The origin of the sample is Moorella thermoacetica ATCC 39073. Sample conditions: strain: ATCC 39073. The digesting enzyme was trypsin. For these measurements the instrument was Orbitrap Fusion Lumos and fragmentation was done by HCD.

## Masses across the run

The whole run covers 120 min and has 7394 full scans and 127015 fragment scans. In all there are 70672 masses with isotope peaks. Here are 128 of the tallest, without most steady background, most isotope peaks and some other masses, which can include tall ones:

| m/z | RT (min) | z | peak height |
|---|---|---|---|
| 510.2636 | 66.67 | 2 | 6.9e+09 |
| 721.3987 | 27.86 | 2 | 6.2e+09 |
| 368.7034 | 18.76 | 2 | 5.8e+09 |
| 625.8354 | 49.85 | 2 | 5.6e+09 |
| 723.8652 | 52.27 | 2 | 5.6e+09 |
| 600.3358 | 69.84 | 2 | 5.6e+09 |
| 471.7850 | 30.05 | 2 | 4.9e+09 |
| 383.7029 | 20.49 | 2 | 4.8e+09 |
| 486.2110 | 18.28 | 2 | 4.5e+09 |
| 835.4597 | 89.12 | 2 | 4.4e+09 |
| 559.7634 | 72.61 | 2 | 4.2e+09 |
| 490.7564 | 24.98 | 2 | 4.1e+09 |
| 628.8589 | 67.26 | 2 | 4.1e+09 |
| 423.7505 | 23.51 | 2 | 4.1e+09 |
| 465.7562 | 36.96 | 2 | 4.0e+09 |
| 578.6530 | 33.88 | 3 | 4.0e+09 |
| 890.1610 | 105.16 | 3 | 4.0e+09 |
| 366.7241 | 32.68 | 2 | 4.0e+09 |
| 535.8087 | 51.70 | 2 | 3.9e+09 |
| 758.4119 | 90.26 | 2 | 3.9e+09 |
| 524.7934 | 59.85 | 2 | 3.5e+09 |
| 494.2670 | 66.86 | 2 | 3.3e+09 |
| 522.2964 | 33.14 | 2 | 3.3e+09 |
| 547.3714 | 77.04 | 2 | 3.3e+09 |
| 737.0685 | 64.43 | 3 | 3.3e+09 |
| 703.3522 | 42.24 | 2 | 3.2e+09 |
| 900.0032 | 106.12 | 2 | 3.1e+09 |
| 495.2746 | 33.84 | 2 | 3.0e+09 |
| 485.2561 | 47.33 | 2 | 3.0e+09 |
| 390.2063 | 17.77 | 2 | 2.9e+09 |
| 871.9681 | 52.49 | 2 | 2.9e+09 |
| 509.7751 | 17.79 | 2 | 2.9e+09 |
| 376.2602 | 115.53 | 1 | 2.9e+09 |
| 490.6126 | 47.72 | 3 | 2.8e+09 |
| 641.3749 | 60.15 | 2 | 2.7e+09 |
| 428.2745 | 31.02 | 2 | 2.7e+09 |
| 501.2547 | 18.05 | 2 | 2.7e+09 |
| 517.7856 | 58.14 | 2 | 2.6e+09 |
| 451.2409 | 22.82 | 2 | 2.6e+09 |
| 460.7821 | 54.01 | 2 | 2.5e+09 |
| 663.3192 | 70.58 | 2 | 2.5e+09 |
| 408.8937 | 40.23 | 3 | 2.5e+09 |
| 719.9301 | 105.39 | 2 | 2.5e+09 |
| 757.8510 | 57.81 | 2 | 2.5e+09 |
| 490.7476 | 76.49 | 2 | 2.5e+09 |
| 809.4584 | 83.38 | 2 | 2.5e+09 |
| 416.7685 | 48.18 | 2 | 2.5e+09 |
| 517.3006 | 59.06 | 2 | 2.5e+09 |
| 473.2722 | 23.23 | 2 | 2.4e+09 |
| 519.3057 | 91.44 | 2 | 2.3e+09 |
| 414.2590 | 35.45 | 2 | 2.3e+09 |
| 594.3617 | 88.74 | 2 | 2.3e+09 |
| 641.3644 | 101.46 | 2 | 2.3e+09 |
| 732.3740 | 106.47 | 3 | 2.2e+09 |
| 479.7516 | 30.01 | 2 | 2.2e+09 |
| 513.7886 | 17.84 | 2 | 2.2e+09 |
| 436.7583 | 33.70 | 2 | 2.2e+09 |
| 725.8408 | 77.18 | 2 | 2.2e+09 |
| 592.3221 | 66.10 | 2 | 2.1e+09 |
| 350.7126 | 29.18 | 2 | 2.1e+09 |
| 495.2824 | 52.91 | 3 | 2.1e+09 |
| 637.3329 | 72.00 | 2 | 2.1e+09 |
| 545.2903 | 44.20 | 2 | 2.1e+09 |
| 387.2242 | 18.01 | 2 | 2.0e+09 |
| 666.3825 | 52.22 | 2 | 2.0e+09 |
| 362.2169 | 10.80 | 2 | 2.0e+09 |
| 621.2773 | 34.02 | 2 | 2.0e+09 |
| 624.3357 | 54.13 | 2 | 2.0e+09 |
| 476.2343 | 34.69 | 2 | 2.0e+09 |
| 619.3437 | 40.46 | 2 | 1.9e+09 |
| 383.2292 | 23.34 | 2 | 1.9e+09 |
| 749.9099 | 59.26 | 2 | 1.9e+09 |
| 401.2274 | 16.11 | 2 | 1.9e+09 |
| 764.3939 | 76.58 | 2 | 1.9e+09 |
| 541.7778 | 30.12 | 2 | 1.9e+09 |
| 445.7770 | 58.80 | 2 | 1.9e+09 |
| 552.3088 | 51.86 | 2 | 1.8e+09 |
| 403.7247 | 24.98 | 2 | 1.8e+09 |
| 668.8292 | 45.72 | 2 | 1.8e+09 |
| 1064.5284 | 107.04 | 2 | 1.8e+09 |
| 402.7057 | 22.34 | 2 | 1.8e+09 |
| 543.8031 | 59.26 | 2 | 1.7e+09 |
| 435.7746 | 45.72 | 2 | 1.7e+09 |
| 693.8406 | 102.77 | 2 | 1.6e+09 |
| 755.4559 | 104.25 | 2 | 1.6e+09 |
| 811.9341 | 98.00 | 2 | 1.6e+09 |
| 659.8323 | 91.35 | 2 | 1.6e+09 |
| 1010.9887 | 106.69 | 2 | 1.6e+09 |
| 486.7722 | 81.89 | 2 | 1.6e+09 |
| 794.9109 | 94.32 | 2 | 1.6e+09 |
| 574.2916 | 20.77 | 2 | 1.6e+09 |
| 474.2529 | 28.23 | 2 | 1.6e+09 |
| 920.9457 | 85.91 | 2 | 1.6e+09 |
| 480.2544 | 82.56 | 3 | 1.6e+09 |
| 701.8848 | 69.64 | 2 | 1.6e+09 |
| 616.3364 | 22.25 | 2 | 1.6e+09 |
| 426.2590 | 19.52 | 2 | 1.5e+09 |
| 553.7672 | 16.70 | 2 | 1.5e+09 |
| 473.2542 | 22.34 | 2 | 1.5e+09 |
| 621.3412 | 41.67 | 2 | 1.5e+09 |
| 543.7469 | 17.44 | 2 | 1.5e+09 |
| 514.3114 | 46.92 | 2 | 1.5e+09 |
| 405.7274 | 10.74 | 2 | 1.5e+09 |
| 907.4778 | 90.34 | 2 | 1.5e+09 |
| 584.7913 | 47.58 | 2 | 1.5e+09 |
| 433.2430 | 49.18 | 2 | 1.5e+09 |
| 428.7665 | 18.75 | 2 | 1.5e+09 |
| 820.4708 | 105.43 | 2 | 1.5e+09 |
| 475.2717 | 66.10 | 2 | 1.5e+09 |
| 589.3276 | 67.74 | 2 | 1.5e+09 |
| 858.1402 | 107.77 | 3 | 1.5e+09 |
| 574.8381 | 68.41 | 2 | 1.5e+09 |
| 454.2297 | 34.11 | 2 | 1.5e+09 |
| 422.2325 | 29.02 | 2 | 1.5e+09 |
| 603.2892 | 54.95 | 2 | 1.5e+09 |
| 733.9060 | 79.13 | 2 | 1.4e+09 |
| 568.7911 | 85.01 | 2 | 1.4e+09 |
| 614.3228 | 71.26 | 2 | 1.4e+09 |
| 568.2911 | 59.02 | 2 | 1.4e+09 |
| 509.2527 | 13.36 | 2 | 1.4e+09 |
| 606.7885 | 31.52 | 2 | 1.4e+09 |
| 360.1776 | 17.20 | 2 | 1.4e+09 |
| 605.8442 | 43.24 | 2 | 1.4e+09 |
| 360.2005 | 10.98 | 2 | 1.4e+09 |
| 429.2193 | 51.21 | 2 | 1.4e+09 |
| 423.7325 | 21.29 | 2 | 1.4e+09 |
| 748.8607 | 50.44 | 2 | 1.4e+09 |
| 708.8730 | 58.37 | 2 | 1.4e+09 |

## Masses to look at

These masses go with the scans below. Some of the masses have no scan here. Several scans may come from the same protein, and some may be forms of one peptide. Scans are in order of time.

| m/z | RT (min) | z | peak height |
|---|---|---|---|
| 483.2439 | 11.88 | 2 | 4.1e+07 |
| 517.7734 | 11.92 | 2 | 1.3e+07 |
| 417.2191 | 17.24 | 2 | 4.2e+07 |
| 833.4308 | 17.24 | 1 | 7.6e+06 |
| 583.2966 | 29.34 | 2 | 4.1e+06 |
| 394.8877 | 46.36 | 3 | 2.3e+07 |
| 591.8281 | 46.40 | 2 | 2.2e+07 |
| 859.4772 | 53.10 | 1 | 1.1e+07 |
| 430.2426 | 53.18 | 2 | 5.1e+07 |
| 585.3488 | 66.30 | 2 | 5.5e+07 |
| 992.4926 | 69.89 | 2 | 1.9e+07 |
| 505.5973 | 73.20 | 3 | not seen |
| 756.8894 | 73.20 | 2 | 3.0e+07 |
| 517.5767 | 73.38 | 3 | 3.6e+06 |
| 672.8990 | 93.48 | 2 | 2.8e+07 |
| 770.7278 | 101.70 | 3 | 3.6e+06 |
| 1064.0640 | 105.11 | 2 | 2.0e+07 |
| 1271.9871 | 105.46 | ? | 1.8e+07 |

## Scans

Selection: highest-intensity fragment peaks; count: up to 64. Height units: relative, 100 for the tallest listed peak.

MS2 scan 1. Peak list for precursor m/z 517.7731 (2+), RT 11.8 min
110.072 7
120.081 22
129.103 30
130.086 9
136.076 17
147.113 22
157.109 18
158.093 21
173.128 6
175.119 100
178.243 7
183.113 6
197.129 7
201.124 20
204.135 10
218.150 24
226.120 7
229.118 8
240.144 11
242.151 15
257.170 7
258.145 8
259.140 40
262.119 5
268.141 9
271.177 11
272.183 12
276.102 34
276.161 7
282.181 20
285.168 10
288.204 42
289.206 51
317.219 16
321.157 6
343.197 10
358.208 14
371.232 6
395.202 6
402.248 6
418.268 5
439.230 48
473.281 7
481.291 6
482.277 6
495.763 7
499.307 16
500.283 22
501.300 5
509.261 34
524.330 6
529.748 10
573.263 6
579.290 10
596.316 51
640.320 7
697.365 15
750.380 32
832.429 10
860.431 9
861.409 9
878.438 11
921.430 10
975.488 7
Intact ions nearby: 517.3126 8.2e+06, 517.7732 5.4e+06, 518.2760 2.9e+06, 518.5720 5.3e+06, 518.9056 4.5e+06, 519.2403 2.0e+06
Fragment assignments: {"y1 +R": 175.12, "y3 +TY": 439.23, "y6 +PVD": 750.38, "y7 +Q": 878.44, "b2 +RQ": 285.17, "b4 +PV": 481.29, "b5 +D": 596.32, "b6 +T": 697.37, "b7 +Y": 860.43, "y1-H2O": 157.11, "y1-NH3": 158.09, "y2-NH3": 321.16, "y7-NH3": 861.41, "b2-NH3": 268.14, "b5-NH3": 579.29, "a2": 257.17, "a7": 832.43, "precursor-NH3++": 509.26, "immonium Y": 136.08}
Best hit: RQPVDTYR
Probability: 99%

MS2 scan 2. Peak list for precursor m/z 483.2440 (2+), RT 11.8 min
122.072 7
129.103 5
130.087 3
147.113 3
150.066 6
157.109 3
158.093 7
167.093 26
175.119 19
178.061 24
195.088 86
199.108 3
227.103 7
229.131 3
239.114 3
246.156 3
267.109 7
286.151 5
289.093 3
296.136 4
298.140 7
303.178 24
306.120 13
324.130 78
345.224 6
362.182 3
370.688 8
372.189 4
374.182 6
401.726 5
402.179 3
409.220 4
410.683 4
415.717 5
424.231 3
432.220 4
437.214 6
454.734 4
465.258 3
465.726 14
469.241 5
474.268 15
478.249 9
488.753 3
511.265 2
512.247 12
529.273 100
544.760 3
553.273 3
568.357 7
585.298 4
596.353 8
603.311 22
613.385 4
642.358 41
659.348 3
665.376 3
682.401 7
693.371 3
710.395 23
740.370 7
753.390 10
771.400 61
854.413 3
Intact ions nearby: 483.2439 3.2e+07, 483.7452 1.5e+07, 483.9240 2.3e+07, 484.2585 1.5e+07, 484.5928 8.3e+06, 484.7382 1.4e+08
Fragment assignments: {"y1 +R": 175.12, "y3 +AG": 303.18, "y4 +E": 432.22, "y5 +P": 529.27, "y6 +I": 642.36, "y7 +E": 771.40, "y8++ +H": 454.73, "b2 +GH": 195.09, "b3 +E": 324.13, "b4 +I": 437.21, "y1-H2O": 157.11, "y1-NH3": 158.09, "y3-NH3": 286.15, "y5-H2O": 511.27, "y5-NH3": 512.25, "y7-H2O": 753.39, "b3-H2O": 306.12, "a2": 167.09, "a3": 296.14, "a4": 409.22, "PE-CO internal": 199.11, "PE internal": 227.10, "HE-CO internal": 239.11, "HE internal": 267.11, "PEA internal": 298.14}
Best hit: GHEIPEAGR
Probability: 98%
Probable second peptide in the scan: RPAASLNHEEVAR [z=3] - y2 246.16, y3 345.22, y4 474.27, b6 596.35, y5 603.31, b7 710.40, y6 740.37, y7 854.41

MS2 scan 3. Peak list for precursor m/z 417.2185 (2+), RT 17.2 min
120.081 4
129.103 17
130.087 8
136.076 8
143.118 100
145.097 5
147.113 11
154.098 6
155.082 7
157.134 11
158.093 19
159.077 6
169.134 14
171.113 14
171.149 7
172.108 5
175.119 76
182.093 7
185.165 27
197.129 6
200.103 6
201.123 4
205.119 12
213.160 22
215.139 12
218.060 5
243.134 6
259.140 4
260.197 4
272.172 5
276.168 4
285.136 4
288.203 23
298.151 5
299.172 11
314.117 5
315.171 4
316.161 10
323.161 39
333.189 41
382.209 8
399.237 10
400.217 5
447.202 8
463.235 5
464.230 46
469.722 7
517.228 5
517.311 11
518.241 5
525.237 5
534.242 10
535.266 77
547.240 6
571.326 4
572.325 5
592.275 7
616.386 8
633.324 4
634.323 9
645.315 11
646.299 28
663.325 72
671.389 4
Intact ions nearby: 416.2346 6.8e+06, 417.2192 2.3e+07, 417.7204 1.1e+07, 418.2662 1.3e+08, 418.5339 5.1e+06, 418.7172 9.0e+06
Fragment assignments: {"y1 +R": 175.12, "y2 +T": 276.17, "y3 +G": 333.19, "y4 +M": 464.23, "y5 +A": 535.27, "y6 +Q": 663.33, "b2 +GI": 171.11, "b3 +Q": 299.17, "y1-NH3": 158.09, "y2-NH3": 259.14, "y3-NH3": 316.16, "y4-NH3": 447.20, "y5-NH3": 518.24, "y6-H2O": 645.32, "y6-NH3": 646.30, "y6-H2O++": 323.16, "a2": 143.12, "GT internal": 159.08, "QA-CO internal": 172.11, "QA internal": 200.10}
Best hit: GIQAMGTR
Probability: 99%

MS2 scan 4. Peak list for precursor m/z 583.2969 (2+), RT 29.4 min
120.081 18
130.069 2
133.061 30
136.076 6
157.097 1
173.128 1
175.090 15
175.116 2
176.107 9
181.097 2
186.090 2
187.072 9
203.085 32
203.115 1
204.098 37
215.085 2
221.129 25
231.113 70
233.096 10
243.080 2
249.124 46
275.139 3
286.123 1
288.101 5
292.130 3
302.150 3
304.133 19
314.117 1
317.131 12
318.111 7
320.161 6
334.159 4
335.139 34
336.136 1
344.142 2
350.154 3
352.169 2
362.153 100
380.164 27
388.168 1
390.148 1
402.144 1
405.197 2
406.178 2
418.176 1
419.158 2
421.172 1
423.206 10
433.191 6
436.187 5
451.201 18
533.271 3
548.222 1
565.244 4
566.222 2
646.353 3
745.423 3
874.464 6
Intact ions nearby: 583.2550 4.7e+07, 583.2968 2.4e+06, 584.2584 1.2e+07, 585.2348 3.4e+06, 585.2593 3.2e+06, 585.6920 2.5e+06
Fragment assignments: {"y5": 533.27, "y6 +L": 646.35, "y7 +V": 745.42, "y8 +E": 874.46, "b2 +YQ": 292.13, "b3 +E": 421.17, "immonium Y": 136.08}
Best hit: YQEVLASEAR
Probability: 60%
Other contenders: none of these (40%)

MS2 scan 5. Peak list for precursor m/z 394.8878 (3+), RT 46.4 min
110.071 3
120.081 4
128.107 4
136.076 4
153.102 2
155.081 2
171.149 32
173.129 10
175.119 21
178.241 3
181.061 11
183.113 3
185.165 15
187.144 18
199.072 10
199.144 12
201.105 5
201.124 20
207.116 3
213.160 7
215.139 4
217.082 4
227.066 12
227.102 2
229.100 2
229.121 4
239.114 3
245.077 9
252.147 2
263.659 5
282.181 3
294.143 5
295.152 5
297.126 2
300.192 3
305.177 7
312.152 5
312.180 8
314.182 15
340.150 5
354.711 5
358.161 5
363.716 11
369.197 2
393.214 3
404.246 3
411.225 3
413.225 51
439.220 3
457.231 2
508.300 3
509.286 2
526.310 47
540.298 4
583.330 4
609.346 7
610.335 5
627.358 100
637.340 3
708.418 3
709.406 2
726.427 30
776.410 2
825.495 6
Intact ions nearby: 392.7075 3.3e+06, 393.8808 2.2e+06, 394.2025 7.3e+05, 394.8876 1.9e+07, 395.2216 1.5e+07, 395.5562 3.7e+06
Fragment assignments: {"y1 +R": 175.12, "y2 +H": 312.18, "y3 +T": 413.23, "y3++": 207.12, "y4 +L": 526.31, "y4++": 263.66, "y5 +T": 627.36, "y5++": 314.18, "y6 +V": 726.43, "y6++": 363.72, "y7 +V": 825.50, "b2 +ED": 245.08, "b3 +I": 358.16, "b4 +V": 457.23, "y2-NH3": 295.15, "y4-H2O": 508.30, "y4-NH3": 509.29, "y5-H2O": 609.35, "y5-NH3": 610.34, "y5-H2O++": 305.18, "y6-H2O": 708.42, "y6-NH3": 709.41, "y6-H2O++": 354.71, "y7-H2O++": 404.25, "b2-H2O": 227.07, "b3-H2O": 340.15, "b4-H2O": 439.22, "a2": 217.08, "VV-CO internal": 171.15, "VT-CO internal": 173.13, "VT-H2O internal": 183.11, "IV-CO internal": 185.17, "TL-CO internal": 187.14, "VV internal": 199.14, "VT internal": 201.12, "IV internal": 213.16, "TL internal": 215.14, "TH internal": 239.11, "VVT-H2O internal": 282.18, "VVT internal": 300.19, "immonium H": 110.07}
Best hit: EDIVVTLTHR
Probability: 99%

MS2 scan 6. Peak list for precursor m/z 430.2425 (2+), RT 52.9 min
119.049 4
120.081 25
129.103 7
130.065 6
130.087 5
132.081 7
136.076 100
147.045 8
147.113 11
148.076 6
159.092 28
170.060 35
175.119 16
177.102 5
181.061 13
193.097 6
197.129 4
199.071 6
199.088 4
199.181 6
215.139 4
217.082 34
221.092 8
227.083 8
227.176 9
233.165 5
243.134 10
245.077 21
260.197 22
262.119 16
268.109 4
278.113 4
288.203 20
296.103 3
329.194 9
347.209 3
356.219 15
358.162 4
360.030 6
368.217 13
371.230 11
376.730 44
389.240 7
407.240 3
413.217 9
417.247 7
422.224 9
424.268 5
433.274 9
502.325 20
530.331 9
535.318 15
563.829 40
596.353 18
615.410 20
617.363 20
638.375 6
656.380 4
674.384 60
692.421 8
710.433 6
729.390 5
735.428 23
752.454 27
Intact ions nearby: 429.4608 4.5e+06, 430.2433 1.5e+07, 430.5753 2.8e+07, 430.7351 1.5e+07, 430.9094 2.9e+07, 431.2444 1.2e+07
Fragment assignments: {"y1 +K": 147.11, "y2 +I": 260.20, "y3 +E": 389.24, "y4 +L": 502.33, "y5 +L": 615.41, "b2 +DE": 245.08, "b3 +L": 358.16, "y1-H2O": 129.10, "y1-NH3": 130.09, "y3-H2O": 371.23, "a2": 217.08}
Best hit: DELLEIK
Probability: 99%
Probable second peptide in the scan: WGSLEIR [z=2] - y1 175.12, y2 288.20, y3 417.25, y4 530.33, y5 617.36, y6 674.38

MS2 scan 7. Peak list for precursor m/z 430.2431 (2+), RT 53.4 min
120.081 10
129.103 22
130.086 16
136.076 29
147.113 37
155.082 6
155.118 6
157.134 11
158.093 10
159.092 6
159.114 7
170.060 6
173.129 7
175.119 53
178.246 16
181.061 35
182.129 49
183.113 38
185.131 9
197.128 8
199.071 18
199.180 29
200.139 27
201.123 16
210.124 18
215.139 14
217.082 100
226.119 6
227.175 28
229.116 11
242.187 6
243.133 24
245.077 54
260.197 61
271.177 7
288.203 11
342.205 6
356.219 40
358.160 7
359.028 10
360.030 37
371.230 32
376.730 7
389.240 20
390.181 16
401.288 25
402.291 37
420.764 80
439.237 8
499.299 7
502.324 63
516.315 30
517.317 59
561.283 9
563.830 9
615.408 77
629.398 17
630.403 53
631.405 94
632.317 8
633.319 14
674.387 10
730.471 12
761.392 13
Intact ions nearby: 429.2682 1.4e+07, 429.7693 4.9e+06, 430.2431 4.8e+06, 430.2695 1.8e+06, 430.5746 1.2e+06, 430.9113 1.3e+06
Same precursor as scan 6. Recurring here: that scan's b2, b3, y1, y2, y3, y4 and y5.
Fragment assignments: {"y1 +K": 147.11, "y2 +I": 260.20, "y3 +E": 389.24, "y4 +L": 502.32, "y5 +L": 615.41, "b2 +DE": 245.08, "b3 +L": 358.16, "y1-H2O": 129.10, "y1-NH3": 130.09, "y2-H2O": 242.19, "y3-H2O": 371.23, "a2": 217.08, "ELL internal": 356.22}
Best hit: DELLEIK
Probability: 99%

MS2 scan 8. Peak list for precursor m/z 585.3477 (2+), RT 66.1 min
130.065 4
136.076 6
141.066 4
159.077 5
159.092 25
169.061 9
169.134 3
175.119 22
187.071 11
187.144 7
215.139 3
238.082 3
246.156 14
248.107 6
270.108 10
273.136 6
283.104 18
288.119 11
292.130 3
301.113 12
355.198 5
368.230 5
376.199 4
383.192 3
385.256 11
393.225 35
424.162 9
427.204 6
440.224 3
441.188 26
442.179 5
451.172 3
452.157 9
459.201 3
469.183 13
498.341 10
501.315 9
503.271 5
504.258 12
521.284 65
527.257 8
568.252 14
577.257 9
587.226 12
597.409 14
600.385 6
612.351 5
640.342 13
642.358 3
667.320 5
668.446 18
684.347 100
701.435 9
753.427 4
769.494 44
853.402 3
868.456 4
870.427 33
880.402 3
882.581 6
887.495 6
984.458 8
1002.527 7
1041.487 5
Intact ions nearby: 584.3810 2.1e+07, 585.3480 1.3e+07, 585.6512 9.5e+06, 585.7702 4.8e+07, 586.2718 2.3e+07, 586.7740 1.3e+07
Fragment assignments: {"y1 +R": 175.12, "y3 +PI": 385.26, "y4 +I": 498.34, "y5 +V": 597.41, "y6 +A": 668.45, "y7 +T": 769.49, "y8 +I": 882.58, "b2 +GE": 187.07, "b3 +T": 288.12, "y3-NH3": 368.23, "b2-H2O": 169.06, "b3-H2O": 270.11, "b4-H2O": 383.19, "a2": 159.08}
Best hit: GETITAVIPIR
Probability: 99%
Probable second peptide in the scan: EGNWYQFAR [z=2] - y2 246.16, b3 301.11, y3 393.23, y4 521.28, y5 684.35, y6 870.43, y8 1041.49

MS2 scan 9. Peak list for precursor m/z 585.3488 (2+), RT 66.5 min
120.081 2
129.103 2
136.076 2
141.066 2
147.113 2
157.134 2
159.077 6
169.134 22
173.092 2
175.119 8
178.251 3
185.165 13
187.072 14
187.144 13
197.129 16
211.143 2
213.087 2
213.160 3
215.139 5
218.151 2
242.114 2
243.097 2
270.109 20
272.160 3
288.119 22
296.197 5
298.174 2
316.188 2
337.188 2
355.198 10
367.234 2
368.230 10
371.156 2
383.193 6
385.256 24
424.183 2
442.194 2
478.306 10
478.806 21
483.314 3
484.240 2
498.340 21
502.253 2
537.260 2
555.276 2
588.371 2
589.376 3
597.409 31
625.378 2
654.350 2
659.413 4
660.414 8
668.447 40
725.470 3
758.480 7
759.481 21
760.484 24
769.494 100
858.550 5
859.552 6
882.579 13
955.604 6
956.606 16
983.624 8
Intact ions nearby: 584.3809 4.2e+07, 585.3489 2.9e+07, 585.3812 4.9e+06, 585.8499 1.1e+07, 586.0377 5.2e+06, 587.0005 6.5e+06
The same precursor as scan 8 and at about the same time. The peaks in common include that scan's b3, y1, y3, y4, y5, y6, y7 and y8.
Fragment assignments: {"y1 +R": 175.12, "y3 +PI": 385.26, "y4 +I": 498.34, "y5 +V": 597.41, "y6 +A": 668.45, "y7 +T": 769.49, "y8 +I": 882.58, "y9 +T": 983.62, "b2 +GE": 187.07, "b3 +T": 288.12, "b5 +IT": 502.25, "y3-NH3": 368.23, "y9-H2O++": 483.31, "b3-H2O": 270.11, "b4-H2O": 383.19, "b5-H2O": 484.24, "b6-H2O": 555.28, "b7-H2O": 654.35, "a2": 159.08, "TA internal": 173.09, "VI-CO internal": 185.17, "TI-CO internal": 187.14, "TI-H2O internal": 197.13, "IP internal": 211.14, "VI internal": 213.16, "TI internal": 215.14, "TAV internal": 272.16, "TIT internal": 316.19}
Best hit: GETITAVIPIR
Probability: 99%

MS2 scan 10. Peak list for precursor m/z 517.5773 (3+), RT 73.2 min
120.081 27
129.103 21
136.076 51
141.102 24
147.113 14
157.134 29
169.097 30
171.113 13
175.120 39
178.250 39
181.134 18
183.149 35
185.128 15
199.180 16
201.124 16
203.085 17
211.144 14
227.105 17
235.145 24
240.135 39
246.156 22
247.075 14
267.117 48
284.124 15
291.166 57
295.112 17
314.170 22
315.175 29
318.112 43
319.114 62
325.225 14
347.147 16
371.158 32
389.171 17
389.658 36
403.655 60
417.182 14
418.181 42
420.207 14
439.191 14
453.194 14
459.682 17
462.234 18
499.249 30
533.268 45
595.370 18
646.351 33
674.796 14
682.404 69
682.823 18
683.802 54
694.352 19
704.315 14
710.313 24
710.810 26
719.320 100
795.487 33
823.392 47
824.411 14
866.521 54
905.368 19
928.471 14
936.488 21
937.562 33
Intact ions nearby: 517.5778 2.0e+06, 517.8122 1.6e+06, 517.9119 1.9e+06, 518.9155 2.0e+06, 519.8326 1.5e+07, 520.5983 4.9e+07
Fragment assignments: {"y1 +R": 175.12, "y2 +A": 246.16, "y4 +SE": 462.23, "y5 +A": 533.27, "y6 +L": 646.35, "y11++": 683.80, "y12++ +A": 719.32, "b2 +IA": 185.13, "b7": 905.37, "y11-H2O++": 674.80, "y12-H2O++": 710.31, "y12-NH3++": 710.81, "a2": 157.13, "immonium Y": 136.08}
Best hit: IAYYQEVLASEAR + a calcium ion in place of two protons (+37.947 Da) (site open)
Probability: 90%

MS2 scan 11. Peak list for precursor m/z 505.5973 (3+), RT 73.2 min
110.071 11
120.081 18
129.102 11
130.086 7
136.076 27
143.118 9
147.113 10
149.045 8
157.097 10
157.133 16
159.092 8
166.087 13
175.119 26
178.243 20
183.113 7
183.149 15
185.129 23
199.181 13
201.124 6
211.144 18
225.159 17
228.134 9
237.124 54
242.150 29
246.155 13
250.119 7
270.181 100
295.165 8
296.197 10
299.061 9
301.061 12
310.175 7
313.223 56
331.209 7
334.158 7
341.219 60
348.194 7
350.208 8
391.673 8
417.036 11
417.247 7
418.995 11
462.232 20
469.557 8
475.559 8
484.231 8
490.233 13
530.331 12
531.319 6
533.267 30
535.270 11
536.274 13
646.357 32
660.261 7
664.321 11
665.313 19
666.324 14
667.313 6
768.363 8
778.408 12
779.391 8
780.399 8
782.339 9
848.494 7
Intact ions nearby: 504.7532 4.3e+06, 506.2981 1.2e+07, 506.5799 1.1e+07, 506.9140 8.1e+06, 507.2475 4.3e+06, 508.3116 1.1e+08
Fragment assignments: {"y1 +R": 175.12, "y2 +A": 246.16, "y4 +SE": 462.23, "y5 +A": 533.27, "y6 +L": 646.36, "b2 +IA": 185.13, "b3 +Y": 348.19, "b6 +YQE": 768.36, "a2": 157.13, "immonium Y": 136.08}
Best hit: IAYYQEVLASEAR with an M+2 precursor
Probability: 99%

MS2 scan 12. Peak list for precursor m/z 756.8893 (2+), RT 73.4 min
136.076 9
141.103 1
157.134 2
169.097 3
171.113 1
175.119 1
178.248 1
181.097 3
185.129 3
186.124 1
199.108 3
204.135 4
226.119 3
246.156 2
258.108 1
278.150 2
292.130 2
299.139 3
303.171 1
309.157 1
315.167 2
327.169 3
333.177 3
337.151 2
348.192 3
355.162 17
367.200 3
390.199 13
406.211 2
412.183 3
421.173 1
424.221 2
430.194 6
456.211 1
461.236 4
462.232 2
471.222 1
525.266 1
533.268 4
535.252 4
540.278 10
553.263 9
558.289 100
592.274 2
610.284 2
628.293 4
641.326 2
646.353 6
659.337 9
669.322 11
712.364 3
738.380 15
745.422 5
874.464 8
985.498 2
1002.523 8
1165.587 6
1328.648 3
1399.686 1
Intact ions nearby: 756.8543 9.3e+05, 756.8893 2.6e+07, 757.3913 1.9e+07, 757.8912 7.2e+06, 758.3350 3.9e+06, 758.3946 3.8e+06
Against scan 10, this peptide measures about 37.95 Da lighter. The peaks in common include scan 10's b2, y1, y2, y4, y5 and y6.
Fragment assignments: {"y1 +R": 175.12, "y2 +A": 246.16, "y4 +SE": 462.23, "y5 +A": 533.27, "y6 +L": 646.35, "y7 +V": 745.42, "y8 +E": 874.46, "y9 +Q": 1002.52, "y10 +Y": 1165.59, "y11 +Y": 1328.65, "y12 +A": 1399.69, "b2 +IA": 185.13, "b3 +Y": 348.19, "y6-NH3++": 315.17, "y9-NH3": 985.50, "a2": 157.13, "YQE internal": 421.17, "immonium Y": 136.08}
Best hit: IAYYQEVLASEAR
Probability: 99%

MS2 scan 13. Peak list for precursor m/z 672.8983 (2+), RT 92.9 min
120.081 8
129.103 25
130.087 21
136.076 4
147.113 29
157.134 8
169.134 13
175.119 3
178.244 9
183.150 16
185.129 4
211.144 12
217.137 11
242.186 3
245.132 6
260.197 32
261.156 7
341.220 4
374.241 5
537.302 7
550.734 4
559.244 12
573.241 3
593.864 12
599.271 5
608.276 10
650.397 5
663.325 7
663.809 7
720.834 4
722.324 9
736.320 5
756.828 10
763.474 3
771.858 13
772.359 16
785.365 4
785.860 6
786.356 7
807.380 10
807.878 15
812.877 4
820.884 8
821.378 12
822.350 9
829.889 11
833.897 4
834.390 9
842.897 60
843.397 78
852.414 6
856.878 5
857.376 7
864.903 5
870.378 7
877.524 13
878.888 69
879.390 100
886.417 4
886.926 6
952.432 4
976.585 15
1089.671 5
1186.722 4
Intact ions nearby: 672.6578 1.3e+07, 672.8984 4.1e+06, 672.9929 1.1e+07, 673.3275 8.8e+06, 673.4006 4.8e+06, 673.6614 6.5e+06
Fragment assignments: {"y1 +K": 147.11, "y2 +N": 261.16, "y3 +L": 374.24, "y4 +Y": 537.30, "y6 +LL": 763.47, "y7 +N": 877.52, "y8 +V": 976.59, "y9 +L": 1089.67, "y10 +P": 1186.72, "y10++": 593.86, "y1-H2O": 129.10, "y1-NH3": 130.09, "immonium Y": 136.08}
Best hit: GTPLVNLLYLNK
Probability: 50%
Other contenders: GTPLVNLIYLNK (50%)
Leucine and isoleucine cannot be told apart here.

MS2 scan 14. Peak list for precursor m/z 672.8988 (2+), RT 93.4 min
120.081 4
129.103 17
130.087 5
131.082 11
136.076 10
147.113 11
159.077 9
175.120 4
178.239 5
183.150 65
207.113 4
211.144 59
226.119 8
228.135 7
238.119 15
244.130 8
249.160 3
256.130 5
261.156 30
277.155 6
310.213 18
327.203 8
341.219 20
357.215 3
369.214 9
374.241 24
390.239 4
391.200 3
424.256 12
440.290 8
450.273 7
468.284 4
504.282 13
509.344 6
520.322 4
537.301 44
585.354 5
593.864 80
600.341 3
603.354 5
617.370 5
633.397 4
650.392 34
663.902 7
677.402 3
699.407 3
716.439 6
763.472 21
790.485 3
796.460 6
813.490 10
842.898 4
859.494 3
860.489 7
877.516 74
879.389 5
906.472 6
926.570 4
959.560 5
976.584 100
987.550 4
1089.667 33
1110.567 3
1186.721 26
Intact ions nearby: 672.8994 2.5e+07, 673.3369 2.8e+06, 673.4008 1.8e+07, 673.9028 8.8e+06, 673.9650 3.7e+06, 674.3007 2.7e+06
Fragment assignments: {"y1 +K": 147.11, "y2 +N": 261.16, "y3 +L": 374.24, "y4 +Y": 537.30, "y5 +L": 650.39, "y6 +L": 763.47, "y7 +N": 877.52, "y8 +V": 976.58, "y9 +L": 1089.67, "y10 +P": 1186.72, "y10++": 593.86, "b2 +GT": 159.08, "b3 +P": 256.13, "b4 +L": 369.21, "b5 +V": 468.28, "y1-H2O": 129.10, "y1-NH3": 130.09, "y2-NH3": 244.13, "y3-NH3": 357.22, "y7-NH3": 860.49, "y8-NH3": 959.56, "y10-NH3++": 585.35, "b3-H2O": 238.12, "b5-H2O": 450.27, "b7-H2O": 677.40, "b8-H2O": 790.49, "a2": 131.08, "a3": 228.14, "a4": 341.22, "a5": 440.29, "PL-CO internal": 183.15, "PL internal": 211.14, "LY-CO internal": 249.16, "LY internal": 277.16, "PLV internal": 310.21, "LVN internal": 327.20, "LLY internal": 390.24, "YLN internal": 391.20, "PLVN internal": 424.26, "NLLY internal": 504.28, "immonium Y": 136.08}
Best hit: GTPLVNLLYLNK
Probability: 50%
Other contenders: GTPLVNLIYLNK (50%)
Leucine and isoleucine cannot be told apart here.

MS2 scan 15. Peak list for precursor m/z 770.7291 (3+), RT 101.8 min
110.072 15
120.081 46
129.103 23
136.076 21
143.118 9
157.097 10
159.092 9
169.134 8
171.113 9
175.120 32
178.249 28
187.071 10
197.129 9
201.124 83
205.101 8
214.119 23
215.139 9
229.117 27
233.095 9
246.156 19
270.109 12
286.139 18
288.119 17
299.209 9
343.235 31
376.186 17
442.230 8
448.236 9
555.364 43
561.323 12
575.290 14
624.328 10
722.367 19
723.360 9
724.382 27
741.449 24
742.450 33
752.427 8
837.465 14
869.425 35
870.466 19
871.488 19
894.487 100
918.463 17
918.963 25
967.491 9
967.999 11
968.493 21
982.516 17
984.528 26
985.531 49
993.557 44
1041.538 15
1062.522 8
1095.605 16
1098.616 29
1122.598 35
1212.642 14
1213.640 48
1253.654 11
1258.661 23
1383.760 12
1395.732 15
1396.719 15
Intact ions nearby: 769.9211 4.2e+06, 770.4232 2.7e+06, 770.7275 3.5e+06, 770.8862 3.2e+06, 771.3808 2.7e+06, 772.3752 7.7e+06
Fragment assignments: {"y1 +R": 175.12, "y5": 575.29, "y6 +F": 722.37, "y7 +F": 869.43, "y8 +L": 982.52, "y9 +L": 1095.61, "y10 +Y": 1258.66, "y11 +H": 1395.73, "y15++": 918.46, "y16++ +V": 968.00, "y17++ +F": 1041.54, "b2 +DI": 229.12, "b3 +F": 376.19, "b15++": 918.96, "b16-NH3++": 967.49, "a2": 201.12, "immonium H": 110.07, "immonium F": 120.08, "immonium Y": 136.08, "y16++ 13C": 968.49}
Best hit: DIFVTTTHHYLLFFTNQGR
Probability: 99%
Probable second peptide in the scan: GETMEVGLYLAMAR [z=2] - b2 187.07, y2 246.16, b3 288.12, y4 448.24, y6 724.38, y7 837.47, y8 894.49, y9 993.56, y10 1122.60

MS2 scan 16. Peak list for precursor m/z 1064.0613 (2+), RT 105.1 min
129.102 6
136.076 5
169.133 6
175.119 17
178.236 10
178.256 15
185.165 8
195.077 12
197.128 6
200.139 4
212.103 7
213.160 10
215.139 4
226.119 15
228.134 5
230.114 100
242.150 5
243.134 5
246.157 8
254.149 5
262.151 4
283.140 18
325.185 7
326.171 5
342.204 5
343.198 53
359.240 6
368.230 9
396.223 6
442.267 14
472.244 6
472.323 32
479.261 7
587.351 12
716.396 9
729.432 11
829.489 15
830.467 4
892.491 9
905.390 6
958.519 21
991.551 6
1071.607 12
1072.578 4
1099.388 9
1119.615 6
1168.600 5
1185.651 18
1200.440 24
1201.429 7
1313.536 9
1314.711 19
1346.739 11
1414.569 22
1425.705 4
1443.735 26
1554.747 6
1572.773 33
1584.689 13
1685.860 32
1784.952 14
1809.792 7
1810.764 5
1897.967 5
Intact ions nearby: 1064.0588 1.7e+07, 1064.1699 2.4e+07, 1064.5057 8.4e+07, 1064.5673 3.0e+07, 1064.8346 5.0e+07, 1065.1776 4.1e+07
Fragment assignments: {"y1 +R": 175.12, "y2 +A": 246.16, "y3 +I": 359.24, "y4 +L": 472.32, "y5 +D": 587.35, "y6 +E": 716.40, "y7 +L": 829.49, "y8 +E": 958.52, "y9 +L": 1071.61, "y10 +N": 1185.65, "y12 +EE": 1443.74, "y13 +E": 1572.77, "y14 +L": 1685.86, "y15 +V": 1784.95, "b2 +TQ": 230.11, "b3 +I": 343.20, "b4 +V": 442.27, "y12-H2O": 1425.71, "y13-H2O": 1554.75, "b2-H2O": 212.10, "b3-H2O": 325.19, "b3-NH3": 326.17, "IV-CO internal": 185.17, "NL-CO internal": 200.14, "IV internal": 213.16, "LE-CO internal": 215.14, "NL internal": 228.13, "QI internal": 242.15, "LE internal": 243.13, "VLE internal": 342.20}
Best hit: TQIVLEEENLELEDLIAR
Probability: 99%

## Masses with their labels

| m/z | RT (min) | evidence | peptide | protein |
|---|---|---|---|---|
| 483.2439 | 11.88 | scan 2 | GHEIPEAGR | gyrA |
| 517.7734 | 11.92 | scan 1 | RQPVDTYR | gyrA |
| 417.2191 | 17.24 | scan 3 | GIQAMGTR | gyrA |
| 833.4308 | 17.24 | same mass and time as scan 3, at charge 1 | GIQAMGTR | gyrA |
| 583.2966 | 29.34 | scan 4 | YQEVLASEAR (uncertain) | gyrA, if the peptide is right |
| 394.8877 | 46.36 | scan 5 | EDIVVTLTHR | gyrA |
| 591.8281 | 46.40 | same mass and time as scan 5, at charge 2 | EDIVVTLTHR | gyrA |
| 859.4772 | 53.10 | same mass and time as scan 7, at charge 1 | DELLEIK | gyrA |
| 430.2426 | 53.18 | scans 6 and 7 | DELLEIK | gyrA |
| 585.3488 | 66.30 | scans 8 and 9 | GETITAVIPIR | gyrA |
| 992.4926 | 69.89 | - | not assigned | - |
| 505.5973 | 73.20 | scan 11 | IAYYQEVLASEAR with an M+2 precursor | gyrA |
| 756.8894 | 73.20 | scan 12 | IAYYQEVLASEAR | gyrA |
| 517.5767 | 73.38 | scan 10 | IAYYQEVLASEAR + a calcium ion in place of two protons (+37.947 Da) (site open) | gyrA |
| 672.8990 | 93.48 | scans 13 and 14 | GTPLVNLLYLNK (I or L uncertain) | gyrA |
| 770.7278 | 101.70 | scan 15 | DIFVTTTHHYLLFFTNQGR | gyrA |
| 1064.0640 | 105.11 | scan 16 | TQIVLEEENLELEDLIAR | gyrA |
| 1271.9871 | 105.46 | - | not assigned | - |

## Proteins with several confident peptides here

- Scans 1, 2, 3, 5, 6, 7, 8, 9, 10, 11, 12, 13, 14, 15 and 16: 10 peptides of DNA gyrase subunit A (gyrA, Q2RMJ1). These scans cover residues 459-471, 478-484, 493-520, 525-532, 540-547, 554-572, 578-586 and 590-612 of its 814 residues. Scan 4 may belong here too.